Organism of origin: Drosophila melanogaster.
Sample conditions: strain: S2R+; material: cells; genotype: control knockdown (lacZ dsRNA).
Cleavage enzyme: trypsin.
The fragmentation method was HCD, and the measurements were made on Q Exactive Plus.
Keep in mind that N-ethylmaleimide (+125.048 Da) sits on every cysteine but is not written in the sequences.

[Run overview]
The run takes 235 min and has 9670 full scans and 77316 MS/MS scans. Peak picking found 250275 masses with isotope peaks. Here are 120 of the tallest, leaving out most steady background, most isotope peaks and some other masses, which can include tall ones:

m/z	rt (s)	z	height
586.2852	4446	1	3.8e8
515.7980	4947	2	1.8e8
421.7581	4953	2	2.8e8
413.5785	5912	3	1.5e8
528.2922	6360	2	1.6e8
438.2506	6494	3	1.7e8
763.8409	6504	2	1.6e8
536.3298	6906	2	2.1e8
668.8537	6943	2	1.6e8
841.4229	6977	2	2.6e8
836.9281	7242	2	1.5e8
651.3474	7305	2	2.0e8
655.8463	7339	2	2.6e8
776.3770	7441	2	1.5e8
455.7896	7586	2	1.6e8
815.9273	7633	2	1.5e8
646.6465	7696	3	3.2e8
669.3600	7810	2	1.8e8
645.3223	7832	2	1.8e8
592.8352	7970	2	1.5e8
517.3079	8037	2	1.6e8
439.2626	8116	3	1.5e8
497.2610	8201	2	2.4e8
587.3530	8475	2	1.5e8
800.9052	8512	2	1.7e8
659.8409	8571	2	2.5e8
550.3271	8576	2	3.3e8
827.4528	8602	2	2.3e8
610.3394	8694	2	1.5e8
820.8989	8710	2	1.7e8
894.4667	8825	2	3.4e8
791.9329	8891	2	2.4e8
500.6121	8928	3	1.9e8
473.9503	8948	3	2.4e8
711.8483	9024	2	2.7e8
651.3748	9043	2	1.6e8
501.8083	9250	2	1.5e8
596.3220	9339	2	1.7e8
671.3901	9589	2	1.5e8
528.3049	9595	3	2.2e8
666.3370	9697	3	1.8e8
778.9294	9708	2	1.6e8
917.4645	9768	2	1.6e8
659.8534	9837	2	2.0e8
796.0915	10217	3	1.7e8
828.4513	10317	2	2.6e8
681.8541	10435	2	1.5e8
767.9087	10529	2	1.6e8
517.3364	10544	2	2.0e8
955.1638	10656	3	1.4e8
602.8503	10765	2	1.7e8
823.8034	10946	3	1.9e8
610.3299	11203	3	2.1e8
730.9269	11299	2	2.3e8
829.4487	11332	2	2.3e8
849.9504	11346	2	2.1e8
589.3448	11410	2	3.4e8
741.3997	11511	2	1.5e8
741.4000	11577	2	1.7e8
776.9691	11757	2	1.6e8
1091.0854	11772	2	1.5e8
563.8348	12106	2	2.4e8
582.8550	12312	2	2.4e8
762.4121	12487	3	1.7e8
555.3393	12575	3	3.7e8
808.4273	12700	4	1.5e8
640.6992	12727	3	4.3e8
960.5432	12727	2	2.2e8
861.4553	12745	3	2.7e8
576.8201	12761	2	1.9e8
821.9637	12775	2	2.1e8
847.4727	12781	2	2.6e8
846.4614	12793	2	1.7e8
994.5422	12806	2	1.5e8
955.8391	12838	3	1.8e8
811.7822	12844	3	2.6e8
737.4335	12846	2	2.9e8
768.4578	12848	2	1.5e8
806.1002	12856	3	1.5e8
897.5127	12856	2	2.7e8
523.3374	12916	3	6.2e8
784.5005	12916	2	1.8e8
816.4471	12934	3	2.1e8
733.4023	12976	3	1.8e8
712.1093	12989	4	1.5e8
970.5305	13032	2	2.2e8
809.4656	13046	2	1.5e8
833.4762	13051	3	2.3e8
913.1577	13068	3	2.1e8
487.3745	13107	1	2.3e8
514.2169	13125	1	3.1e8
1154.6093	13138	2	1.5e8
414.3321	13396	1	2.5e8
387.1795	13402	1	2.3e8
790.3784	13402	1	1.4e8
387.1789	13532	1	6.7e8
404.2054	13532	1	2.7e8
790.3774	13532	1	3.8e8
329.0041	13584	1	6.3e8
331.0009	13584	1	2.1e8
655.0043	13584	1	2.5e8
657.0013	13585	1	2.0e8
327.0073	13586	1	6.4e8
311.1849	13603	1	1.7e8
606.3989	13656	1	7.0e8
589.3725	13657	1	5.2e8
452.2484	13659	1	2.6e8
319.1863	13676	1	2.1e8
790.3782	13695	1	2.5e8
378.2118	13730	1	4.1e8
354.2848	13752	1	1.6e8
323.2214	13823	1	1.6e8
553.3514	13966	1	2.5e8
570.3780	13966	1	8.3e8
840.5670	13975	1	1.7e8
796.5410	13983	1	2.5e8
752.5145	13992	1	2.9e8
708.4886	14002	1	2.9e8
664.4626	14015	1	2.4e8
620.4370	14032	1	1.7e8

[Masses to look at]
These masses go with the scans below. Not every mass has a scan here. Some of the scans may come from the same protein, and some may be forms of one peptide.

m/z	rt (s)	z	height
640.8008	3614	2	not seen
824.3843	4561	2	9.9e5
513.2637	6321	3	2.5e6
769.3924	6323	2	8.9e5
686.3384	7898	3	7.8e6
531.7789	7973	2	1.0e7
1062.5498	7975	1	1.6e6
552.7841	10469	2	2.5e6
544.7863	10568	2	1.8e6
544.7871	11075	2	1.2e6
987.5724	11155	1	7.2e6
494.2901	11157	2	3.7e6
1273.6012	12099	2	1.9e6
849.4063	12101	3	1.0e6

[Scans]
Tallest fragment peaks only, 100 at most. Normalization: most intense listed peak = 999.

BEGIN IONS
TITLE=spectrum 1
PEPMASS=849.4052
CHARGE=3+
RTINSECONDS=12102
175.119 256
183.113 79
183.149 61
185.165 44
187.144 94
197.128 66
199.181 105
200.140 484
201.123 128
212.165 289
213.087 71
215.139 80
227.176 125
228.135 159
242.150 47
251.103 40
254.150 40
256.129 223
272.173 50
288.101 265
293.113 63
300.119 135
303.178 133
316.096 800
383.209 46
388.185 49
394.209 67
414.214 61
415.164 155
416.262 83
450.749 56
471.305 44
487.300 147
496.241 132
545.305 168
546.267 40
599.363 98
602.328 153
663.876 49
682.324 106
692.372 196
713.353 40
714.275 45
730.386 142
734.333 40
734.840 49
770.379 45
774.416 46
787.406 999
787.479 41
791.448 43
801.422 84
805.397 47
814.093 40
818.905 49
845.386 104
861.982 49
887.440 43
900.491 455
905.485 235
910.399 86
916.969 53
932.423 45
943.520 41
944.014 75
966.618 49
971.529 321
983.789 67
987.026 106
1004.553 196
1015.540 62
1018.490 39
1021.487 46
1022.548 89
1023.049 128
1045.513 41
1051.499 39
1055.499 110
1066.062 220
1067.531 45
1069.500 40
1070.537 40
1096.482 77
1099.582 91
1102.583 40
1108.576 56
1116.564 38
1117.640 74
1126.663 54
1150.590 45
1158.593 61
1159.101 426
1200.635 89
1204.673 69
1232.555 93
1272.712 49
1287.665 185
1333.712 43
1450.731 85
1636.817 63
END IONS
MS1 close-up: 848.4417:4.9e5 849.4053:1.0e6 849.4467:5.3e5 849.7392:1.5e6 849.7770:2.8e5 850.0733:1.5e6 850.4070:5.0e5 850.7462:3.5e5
Proposed sequence: SCVPDSPVWYSTQALGQDALQR 0.99
Source protein: Without children, isoform B (woc, A8JRE3)
Labelled peaks: 175.119 = y1; 197.128 = internal-VP; 213.087 = internal-PD; 242.150 = internal-LQ; 251.103 = internal-YS; 288.101 = a2; 300.119 = internal-PDS; 303.178 = y2; 316.096 = b2; 383.209 = internal-PVW; 388.185 = internal-STQA; 394.209 = y7++; 415.164 = b3; 416.262 = y3; 450.749 = y8++; 487.300 = y4; 496.241 = internal-PDSPV; 602.328 = y5; 682.324 = internal-PDSPVW; 713.353 = y6-NH3; 714.275 = b6; 730.386 = y6; 770.379 = y7-NH3; 787.406 = y7; 818.905 = y14++; 900.491 = y8; 910.399 = b8; 916.969 = y16++; 971.529 = y9; 1096.482 = b9; 1099.582 = y10; 1200.635 = y11; 1287.665 = y12; 1450.731 = y13; 1636.817 = y14

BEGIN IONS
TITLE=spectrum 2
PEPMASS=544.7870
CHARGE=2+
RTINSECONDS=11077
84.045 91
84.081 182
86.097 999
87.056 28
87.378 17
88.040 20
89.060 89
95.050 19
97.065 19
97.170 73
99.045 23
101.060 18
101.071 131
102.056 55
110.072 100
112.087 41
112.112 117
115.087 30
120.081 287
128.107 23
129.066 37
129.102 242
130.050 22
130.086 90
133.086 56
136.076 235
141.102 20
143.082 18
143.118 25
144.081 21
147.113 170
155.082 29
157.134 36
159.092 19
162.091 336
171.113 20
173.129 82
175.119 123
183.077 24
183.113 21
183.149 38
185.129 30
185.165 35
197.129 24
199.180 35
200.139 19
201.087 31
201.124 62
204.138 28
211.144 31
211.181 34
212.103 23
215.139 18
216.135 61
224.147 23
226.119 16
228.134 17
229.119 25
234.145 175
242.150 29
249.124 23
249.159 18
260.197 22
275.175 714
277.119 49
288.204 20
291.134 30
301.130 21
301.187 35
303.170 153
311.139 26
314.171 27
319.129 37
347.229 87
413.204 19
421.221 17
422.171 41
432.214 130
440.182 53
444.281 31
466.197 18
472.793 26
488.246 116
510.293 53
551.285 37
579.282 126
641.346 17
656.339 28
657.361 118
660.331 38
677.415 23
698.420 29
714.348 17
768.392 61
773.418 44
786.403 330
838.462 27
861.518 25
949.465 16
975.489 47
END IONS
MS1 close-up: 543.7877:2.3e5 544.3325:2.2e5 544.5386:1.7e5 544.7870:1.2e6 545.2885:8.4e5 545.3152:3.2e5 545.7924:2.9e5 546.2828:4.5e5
Proposed sequence: [Delta:H(2)C(2)]-LYEFYLSK 0.85; alternatively another sequence or form 0.15
Source protein: Without children, isoform B (woc, A8JRE3)
Labelled peaks: 84.045 = Imm-E-H2O; 84.081 = Imm-K-NH3; 86.097 = Imm-L/I; 102.056 = Imm-E; 112.112 = a1; 120.081 = Imm-F; 129.102 = y1-H2O; 130.086 = y1-NH3; 136.076 = Imm-Y; 147.113 = y1; 173.129 = internal-LS-CO; 183.113 = internal-LS-H2O; 201.124 = internal-LS; 216.135 = y2-H2O; 234.145 = y2; 249.124 = internal-EF-CO; 275.175 = a2; 277.119 = internal-EF; 303.170 = b2; 311.139 = internal-FY; 347.229 = y3; 422.171 = internal-YEF-H2O; 432.214 = b3; 440.182 = internal-YEF; 510.293 = y4; 551.285 = a4; 579.282 = b4; 657.361 = y5; 768.392 = y6-H2O; 786.403 = y6; 949.465 = y7

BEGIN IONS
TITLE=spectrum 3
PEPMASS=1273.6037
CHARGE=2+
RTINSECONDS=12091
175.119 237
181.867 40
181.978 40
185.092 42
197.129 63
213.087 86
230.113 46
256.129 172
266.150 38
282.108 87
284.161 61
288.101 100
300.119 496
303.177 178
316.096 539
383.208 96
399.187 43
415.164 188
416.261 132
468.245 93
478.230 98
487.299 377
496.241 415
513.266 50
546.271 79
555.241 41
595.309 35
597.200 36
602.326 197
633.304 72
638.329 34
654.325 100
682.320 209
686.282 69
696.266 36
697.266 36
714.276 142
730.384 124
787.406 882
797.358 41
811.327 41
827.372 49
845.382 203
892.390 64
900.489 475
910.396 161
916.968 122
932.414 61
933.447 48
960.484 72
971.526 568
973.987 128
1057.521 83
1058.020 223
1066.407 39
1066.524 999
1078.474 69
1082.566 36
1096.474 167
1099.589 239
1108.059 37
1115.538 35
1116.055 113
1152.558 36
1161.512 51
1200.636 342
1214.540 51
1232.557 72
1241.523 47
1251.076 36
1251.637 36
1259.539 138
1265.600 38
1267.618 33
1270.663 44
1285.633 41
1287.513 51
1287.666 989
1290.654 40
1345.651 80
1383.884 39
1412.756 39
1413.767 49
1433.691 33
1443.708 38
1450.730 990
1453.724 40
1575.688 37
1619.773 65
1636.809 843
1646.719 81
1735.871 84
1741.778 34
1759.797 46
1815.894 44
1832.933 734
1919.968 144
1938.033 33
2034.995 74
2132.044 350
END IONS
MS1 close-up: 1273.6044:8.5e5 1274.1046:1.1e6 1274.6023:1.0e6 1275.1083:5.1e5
Same neutral mass as scan 1, in a different charge state and at about the same time. The peaks in common include scan 1's y8, y9, y10, y11, y12, y13, y14 and y16++.
Proposed sequence: SCVPDSPVWYSTQALGQDALQR 0.99
Source protein: Without children, isoform B (woc, A8JRE3)
Labelled peaks: 175.119 = y1; 185.092 = internal-SP; 197.129 = internal-VP; 213.087 = internal-PD; 230.113 = internal-TQ; 266.150 = internal-SPV-H2O; 282.108 = internal-PDS-H2O; 284.161 = internal-SPV; 288.101 = a2; 300.119 = internal-PDS; 303.177 = y2; 316.096 = b2; 383.208 = internal-PVW; 399.187 = internal-VPDS; 415.164 = b3; 416.261 = y3; 487.299 = y4; 496.241 = internal-PDSPV; 546.271 = internal-PVWY; 602.326 = y5; 633.304 = internal-PVWYS; 682.320 = internal-PDSPVW; 686.282 = a6; 696.266 = b6-H2O; 714.276 = b6; 730.384 = y6; 787.406 = y7; 811.327 = b7; 892.390 = b8-H2O; 900.489 = y8; 910.396 = b8; 916.968 = y16++; 960.484 = y17++; 971.526 = y9; 1057.521 = y19-H2O++; 1058.020 = y19-NH3++; 1066.524 = y19++; 1078.474 = b9-H2O; 1082.566 = y10-NH3; 1096.474 = b9; 1099.589 = y10; 1116.055 = y20++; 1200.636 = y11; 1241.523 = b10-H2O; 1259.539 = b10; 1287.666 = y12; 1433.691 = y13-NH3; 1450.730 = y13; 1575.688 = b13; 1619.773 = y14-NH3; 1636.809 = y14; 1646.719 = b14; 1735.871 = y15; 1741.778 = b15-H2O; 1759.797 = b15; 1815.894 = y16-NH3; 1832.933 = y16; 1919.968 = y17; 2034.995 = y18; 2132.044 = y19

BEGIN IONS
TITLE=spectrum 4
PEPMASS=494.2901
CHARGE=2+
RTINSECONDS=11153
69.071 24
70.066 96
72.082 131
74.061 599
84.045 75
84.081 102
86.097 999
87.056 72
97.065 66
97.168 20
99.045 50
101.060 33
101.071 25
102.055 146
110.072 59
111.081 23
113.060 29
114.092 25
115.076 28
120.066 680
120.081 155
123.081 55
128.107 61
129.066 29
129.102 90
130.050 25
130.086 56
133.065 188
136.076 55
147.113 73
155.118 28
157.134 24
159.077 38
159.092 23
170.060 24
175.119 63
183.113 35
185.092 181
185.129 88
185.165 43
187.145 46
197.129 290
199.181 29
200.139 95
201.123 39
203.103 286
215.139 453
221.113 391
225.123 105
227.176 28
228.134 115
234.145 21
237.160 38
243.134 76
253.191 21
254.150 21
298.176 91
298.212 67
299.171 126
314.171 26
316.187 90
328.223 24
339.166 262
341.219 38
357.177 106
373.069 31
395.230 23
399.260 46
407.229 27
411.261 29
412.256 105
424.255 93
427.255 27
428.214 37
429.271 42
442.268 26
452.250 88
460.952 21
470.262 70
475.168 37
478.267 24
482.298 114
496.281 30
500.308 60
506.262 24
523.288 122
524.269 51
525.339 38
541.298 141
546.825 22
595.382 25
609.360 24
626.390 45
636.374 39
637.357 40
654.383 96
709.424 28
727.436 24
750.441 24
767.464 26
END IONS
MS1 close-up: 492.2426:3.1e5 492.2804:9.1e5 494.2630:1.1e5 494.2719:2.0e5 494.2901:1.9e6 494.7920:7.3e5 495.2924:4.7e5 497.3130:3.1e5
Proposed sequence: EINIALLTT 0.99
Source protein: Without children, isoform B (woc, A8JRE3)
Labelled peaks: 74.061 = Imm-T; 84.045 = Imm-E-H2O; 86.097 = Imm-L/I; 87.056 = Imm-N; 102.055 = a1; 120.066 = y1; 157.134 = internal-IA-CO; 185.129 = internal-IA; 199.181 = internal-LL-CO; 200.139 = internal-IN-CO; 203.103 = y2-H2O; 215.139 = a2; 221.113 = y2; 225.123 = b2-H2O; 227.176 = internal-LL; 228.134 = internal-IN; 243.134 = b2; 298.212 = internal-IAL; 299.171 = internal-NIA; 316.187 = y3-H2O; 328.223 = internal-LLT; 339.166 = b3-H2O; 341.219 = internal-INI; 357.177 = b3; 399.260 = internal-ALLT; 412.256 = internal-INIA; 429.271 = y4-H2O; 442.268 = a4; 452.250 = b4-H2O; 470.262 = b4; 500.308 = y5-H2O; 523.288 = b5-H2O; 524.269 = b5-NH3; 541.298 = b5; 626.390 = a6; 636.374 = b6-H2O; 637.357 = b6-NH3; 654.383 = b6; 727.436 = y7-H2O; 750.441 = b7-NH3; 767.464 = b7

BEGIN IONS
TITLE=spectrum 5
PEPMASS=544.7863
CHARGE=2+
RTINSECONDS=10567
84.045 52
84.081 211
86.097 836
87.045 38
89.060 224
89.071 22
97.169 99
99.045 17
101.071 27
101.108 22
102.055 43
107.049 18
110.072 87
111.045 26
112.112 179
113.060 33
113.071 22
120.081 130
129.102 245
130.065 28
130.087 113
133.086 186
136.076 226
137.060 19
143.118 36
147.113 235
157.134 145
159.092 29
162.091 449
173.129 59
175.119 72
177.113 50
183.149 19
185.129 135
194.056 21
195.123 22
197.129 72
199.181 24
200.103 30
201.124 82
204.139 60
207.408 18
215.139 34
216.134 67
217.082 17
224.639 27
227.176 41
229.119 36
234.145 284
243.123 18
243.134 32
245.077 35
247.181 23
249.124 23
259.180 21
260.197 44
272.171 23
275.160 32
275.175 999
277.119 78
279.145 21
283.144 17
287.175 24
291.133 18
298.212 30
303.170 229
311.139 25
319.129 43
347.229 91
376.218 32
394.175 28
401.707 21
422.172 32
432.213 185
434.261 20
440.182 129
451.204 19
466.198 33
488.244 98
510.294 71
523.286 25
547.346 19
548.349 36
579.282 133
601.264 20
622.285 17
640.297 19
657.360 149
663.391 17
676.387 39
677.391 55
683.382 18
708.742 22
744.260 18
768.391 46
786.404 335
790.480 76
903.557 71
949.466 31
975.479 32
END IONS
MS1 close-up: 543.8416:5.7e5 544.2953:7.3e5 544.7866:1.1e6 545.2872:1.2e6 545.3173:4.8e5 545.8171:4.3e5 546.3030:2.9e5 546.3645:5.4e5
Same precursor as scan 2, but 8 min earlier. Recurring here: that scan's b4, y1, y2, y3, y4, y5, y6 and y7.
Proposed sequence: [Delta:H(2)C(2)]-LYEFYLSK 0.85; alternatively another sequence or form 0.15
Source protein: Without children, isoform B (woc, A8JRE3)
Labelled peaks: 84.045 = Imm-E-H2O; 84.081 = Imm-K-NH3; 86.097 = Imm-L/I; 101.108 = Imm-K; 102.055 = Imm-E; 112.112 = a1; 120.081 = Imm-F; 129.102 = y1-H2O; 130.087 = y1-NH3; 136.076 = Imm-Y; 147.113 = y1; 173.129 = internal-LS-CO; 201.124 = internal-LS; 216.134 = y2-H2O; 234.145 = y2; 249.124 = internal-EF-CO; 275.175 = a2; 277.119 = internal-EF; 283.144 = internal-FY-CO; 303.170 = b2; 311.139 = internal-FY; 347.229 = y3; 422.172 = internal-YEF-H2O; 432.213 = b3; 440.182 = internal-YEF; 510.294 = y4; 579.282 = b4; 657.360 = y5; 768.391 = y6-H2O; 786.404 = y6; 949.466 = y7

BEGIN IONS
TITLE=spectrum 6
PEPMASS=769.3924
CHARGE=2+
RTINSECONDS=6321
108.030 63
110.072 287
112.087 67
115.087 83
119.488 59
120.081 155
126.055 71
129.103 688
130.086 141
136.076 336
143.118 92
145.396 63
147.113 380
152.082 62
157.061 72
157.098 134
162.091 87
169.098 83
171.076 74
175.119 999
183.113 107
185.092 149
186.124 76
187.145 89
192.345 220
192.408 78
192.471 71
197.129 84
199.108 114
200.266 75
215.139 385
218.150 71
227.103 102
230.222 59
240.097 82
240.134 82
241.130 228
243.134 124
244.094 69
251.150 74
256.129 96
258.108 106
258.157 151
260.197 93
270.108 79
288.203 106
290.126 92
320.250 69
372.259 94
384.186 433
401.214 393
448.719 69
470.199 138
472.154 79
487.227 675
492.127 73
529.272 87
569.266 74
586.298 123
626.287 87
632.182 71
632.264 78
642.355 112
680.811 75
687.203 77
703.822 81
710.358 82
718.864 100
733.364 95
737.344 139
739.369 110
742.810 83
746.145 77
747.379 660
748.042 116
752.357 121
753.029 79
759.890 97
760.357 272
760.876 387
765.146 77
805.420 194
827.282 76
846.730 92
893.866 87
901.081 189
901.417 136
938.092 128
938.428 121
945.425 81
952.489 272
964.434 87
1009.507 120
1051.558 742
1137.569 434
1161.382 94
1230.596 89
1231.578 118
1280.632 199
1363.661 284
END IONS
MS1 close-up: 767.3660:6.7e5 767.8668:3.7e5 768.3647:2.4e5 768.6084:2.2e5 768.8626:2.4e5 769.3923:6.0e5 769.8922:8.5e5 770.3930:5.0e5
Proposed sequence: TRNDVFYLQPER 0.99
Source protein: Without children, isoform B (woc, A8JRE3)
Labelled peaks: 112.087 = Imm-R-NH3; 120.081 = Imm-F; 136.076 = Imm-Y; 175.119 = y1; 199.108 = internal-PE-CO; 227.103 = internal-PE; 241.130 = b2-NH3; 258.157 = b2; 384.186 = y3-NH3; 401.214 = y3; 448.719 = b7++; 470.199 = b4-NH3; 487.227 = b4; 529.272 = y4; 569.266 = b5-NH3; 586.298 = b5; 642.355 = y5; 710.358 = y11-NH3++; 718.864 = y11++; 733.364 = b6; 760.876 = prec-NH3++; 805.420 = y6; 952.489 = y7; 1009.507 = b8; 1051.558 = y8; 1137.569 = b9; 1280.632 = y10; 1363.661 = b11

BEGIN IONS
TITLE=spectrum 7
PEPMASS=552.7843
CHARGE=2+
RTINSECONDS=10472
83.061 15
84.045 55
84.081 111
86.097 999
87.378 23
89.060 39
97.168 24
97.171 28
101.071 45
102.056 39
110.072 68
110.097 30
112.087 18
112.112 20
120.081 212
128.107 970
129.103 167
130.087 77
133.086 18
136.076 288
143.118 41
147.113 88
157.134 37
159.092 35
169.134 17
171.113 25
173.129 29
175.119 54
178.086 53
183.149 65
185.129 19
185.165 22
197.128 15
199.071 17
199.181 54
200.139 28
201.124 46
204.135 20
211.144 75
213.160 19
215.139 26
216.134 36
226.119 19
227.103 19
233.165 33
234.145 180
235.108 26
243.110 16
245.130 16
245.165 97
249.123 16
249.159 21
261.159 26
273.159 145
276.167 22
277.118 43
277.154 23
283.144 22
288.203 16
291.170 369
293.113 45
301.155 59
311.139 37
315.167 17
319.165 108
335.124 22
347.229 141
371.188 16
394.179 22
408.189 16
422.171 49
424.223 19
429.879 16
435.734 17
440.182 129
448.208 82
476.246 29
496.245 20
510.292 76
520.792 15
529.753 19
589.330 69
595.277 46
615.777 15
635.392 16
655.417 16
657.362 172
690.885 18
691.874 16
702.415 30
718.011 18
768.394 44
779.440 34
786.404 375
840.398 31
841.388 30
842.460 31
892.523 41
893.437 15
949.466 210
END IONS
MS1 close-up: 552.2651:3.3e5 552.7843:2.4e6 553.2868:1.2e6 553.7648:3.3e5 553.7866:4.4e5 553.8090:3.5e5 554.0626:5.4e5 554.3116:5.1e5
Against scan 2, this peptide measures about 15.99 Da heavier. The peaks in common include that scan's y1, y2, y3, y4, y5, y6 and y7. Moved by the same mass: that scan's b2 to 319.165, b3 to 448.208, b4 to 595.277.
Proposed sequence: [Acetyl]-LYEFYLSK 0.85; alternatively another sequence or form 0.15
Source protein: Without children, isoform B (woc, A8JRE3)
Labelled peaks: 84.045 = Imm-E-H2O; 84.081 = Imm-K-NH3; 86.097 = Imm-L/I; 102.056 = Imm-E; 120.081 = Imm-F; 128.107 = a1; 129.103 = y1-H2O; 130.087 = y1-NH3; 136.076 = Imm-Y; 147.113 = y1; 173.129 = internal-LS-CO; 201.124 = internal-LS; 216.134 = y2-H2O; 234.145 = y2; 249.123 = internal-EF-CO; 249.159 = internal-YL-CO; 277.118 = internal-EF; 277.154 = internal-YL; 283.144 = internal-FY-CO; 291.170 = a2; 293.113 = internal-YE; 301.155 = b2-H2O; 311.139 = internal-FY; 319.165 = b2; 347.229 = y3; 422.171 = internal-YEF-H2O; 424.223 = internal-FYL; 440.182 = internal-YEF; 448.208 = b3; 510.292 = y4; 595.277 = b4; 657.362 = y5; 768.394 = y6-H2O; 786.404 = y6; 949.466 = y7

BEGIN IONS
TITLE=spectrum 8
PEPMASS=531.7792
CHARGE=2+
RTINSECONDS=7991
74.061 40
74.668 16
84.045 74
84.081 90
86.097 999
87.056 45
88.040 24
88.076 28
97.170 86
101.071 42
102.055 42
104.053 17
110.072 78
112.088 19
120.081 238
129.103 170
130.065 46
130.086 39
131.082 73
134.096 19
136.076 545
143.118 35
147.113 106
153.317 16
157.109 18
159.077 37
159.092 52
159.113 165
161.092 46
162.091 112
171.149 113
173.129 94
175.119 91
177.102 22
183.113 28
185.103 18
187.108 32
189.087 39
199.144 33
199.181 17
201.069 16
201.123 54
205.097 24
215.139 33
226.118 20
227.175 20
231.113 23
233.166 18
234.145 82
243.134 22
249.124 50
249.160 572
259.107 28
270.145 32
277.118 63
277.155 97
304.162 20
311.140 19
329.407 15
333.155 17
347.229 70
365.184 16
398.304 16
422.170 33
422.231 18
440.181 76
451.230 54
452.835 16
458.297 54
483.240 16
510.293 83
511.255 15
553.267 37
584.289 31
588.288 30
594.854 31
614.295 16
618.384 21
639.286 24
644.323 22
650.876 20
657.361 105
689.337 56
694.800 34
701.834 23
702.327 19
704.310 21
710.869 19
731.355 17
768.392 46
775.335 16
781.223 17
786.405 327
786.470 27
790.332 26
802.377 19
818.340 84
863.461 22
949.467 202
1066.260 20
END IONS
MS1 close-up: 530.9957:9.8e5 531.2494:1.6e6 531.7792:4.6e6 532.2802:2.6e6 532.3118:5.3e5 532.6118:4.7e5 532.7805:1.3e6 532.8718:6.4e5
Against scan 5, this peptide measures about 26.01 Da lighter. Shared peaks include that scan's y1, y2, y3, y4, y5, y6 and y7. Shifted by that mass: scan 5's b2 to 277.155, b4 to 553.267.
Proposed sequence: LYEFYLSK 0.99
Source protein: Without children, isoform B (woc, A8JRE3)
Labelled peaks: 84.045 = Imm-E-H2O; 84.081 = Imm-K-NH3; 86.097 = Imm-L/I; 102.055 = Imm-E; 120.081 = Imm-F; 129.103 = y1-H2O; 130.086 = y1-NH3; 136.076 = Imm-Y; 147.113 = y1; 173.129 = internal-LS-CO; 183.113 = internal-LS-H2O; 201.123 = internal-LS; 234.145 = y2; 249.124 = internal-EF-CO; 249.160 = a2; 259.107 = internal-EF-H2O; 277.118 = internal-EF; 277.155 = b2; 311.140 = internal-FY; 347.229 = y3; 422.170 = internal-YEF-H2O; 440.181 = internal-YEF; 510.293 = y4; 511.255 = internal-FYLS; 553.267 = b4; 657.361 = y5; 768.392 = y6-H2O; 786.405 = y6; 949.467 = y7

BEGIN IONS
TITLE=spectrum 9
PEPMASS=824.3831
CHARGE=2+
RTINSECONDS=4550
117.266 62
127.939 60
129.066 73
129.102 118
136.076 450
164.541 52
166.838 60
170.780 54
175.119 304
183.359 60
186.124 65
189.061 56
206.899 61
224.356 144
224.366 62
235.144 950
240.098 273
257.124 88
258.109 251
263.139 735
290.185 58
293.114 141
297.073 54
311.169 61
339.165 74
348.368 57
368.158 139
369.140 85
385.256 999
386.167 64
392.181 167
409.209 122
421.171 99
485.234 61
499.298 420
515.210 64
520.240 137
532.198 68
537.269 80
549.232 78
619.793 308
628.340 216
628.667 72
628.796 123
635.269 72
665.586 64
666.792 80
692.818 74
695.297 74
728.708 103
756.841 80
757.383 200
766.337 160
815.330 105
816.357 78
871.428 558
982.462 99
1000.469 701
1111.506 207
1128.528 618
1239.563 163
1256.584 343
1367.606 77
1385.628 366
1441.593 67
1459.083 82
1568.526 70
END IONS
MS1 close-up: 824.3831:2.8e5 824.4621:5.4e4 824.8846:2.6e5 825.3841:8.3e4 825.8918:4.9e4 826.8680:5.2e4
Proposed sequence: VYEQQENEENPLR 0.99
Source protein: Without children, isoform B (woc, A8JRE3)
Labelled peaks: 136.076 = Imm-Y; 175.119 = y1; 235.144 = a2; 240.098 = internal-EQ-H2O; 257.124 = internal-QQ; 258.109 = internal-EQ; 263.139 = b2; 293.114 = internal-YE; 368.158 = internal-EQQ-H2O; 385.256 = y3; 386.167 = internal-EQQ; 392.181 = b3; 421.171 = internal-YEQ; 499.298 = y4; 515.210 = internal-EQQE; 520.240 = b4; 549.232 = internal-YEQQ; 619.793 = y10-H2O++; 628.340 = y5; 628.796 = y10++; 757.383 = y6; 766.337 = y12-NH3++; 871.428 = y7; 982.462 = y8-H2O; 1000.469 = y8; 1111.506 = y9-NH3; 1128.528 = y9; 1239.563 = y10-NH3; 1256.584 = y10; 1367.606 = y11-H2O; 1385.628 = y11

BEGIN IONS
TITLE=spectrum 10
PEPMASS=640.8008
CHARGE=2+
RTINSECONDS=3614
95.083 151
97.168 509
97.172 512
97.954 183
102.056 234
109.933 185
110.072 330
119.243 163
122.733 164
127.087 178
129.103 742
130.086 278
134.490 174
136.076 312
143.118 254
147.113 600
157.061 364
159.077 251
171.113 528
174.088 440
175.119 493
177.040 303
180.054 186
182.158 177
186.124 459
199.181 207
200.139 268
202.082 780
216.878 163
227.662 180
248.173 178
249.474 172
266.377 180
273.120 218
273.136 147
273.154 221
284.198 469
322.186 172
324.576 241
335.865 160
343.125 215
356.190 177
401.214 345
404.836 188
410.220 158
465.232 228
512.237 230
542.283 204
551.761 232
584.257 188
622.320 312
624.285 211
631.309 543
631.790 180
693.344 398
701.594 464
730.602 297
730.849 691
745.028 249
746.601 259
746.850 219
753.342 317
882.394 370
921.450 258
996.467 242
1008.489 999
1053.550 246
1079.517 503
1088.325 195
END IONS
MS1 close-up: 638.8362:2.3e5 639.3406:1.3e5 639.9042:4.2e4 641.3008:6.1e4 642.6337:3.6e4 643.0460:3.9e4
Proposed sequence: NSASDLDLSSGSK 0.99
Source protein: Transmembrane protein 120 homolog (CG32795, Q9U1M2)
Labelled peaks: 129.103 = y1-H2O; 130.086 = y1-NH3; 147.113 = y1; 174.088 = a2; 202.082 = b2; 273.120 = b3; 273.154 = y3-H2O; 343.125 = b4-NH3; 465.232 = y5; 631.790 = prec-H2O++; 693.344 = y7; 921.450 = y9; 1008.489 = y10; 1079.517 = y11

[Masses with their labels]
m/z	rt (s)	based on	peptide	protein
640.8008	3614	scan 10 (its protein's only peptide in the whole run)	NSASDLDLSSGSK	CG32795 (rests on one peptide)
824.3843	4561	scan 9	VYEQQENEENPLR	woc
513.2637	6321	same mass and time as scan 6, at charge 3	TRNDVFYLQPER	woc
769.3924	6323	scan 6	TRNDVFYLQPER	woc
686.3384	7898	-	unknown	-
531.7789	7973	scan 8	LYEFYLSK	woc
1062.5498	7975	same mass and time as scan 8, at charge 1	LYEFYLSK	woc
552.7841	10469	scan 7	[Acetyl]-LYEFYLSK	woc
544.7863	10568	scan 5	[Delta:H(2)C(2)]-LYEFYLSK	woc
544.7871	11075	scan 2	[Delta:H(2)C(2)]-LYEFYLSK	woc
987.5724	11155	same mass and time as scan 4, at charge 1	EINIALLTT	woc
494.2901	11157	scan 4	EINIALLTT	woc
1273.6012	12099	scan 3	SCVPDSPVWYSTQALGQDALQR	woc
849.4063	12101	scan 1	SCVPDSPVWYSTQALGQDALQR	woc

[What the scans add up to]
- Scans 1, 2, 3, 4, 5, 6, 7, 8 and 9: 5 peptides of Without children, isoform B (woc, A8JRE3). These scans cover residues 1621-1633, 1638-1645, 1652-1685 and 1695-1703 of its 1703 residues.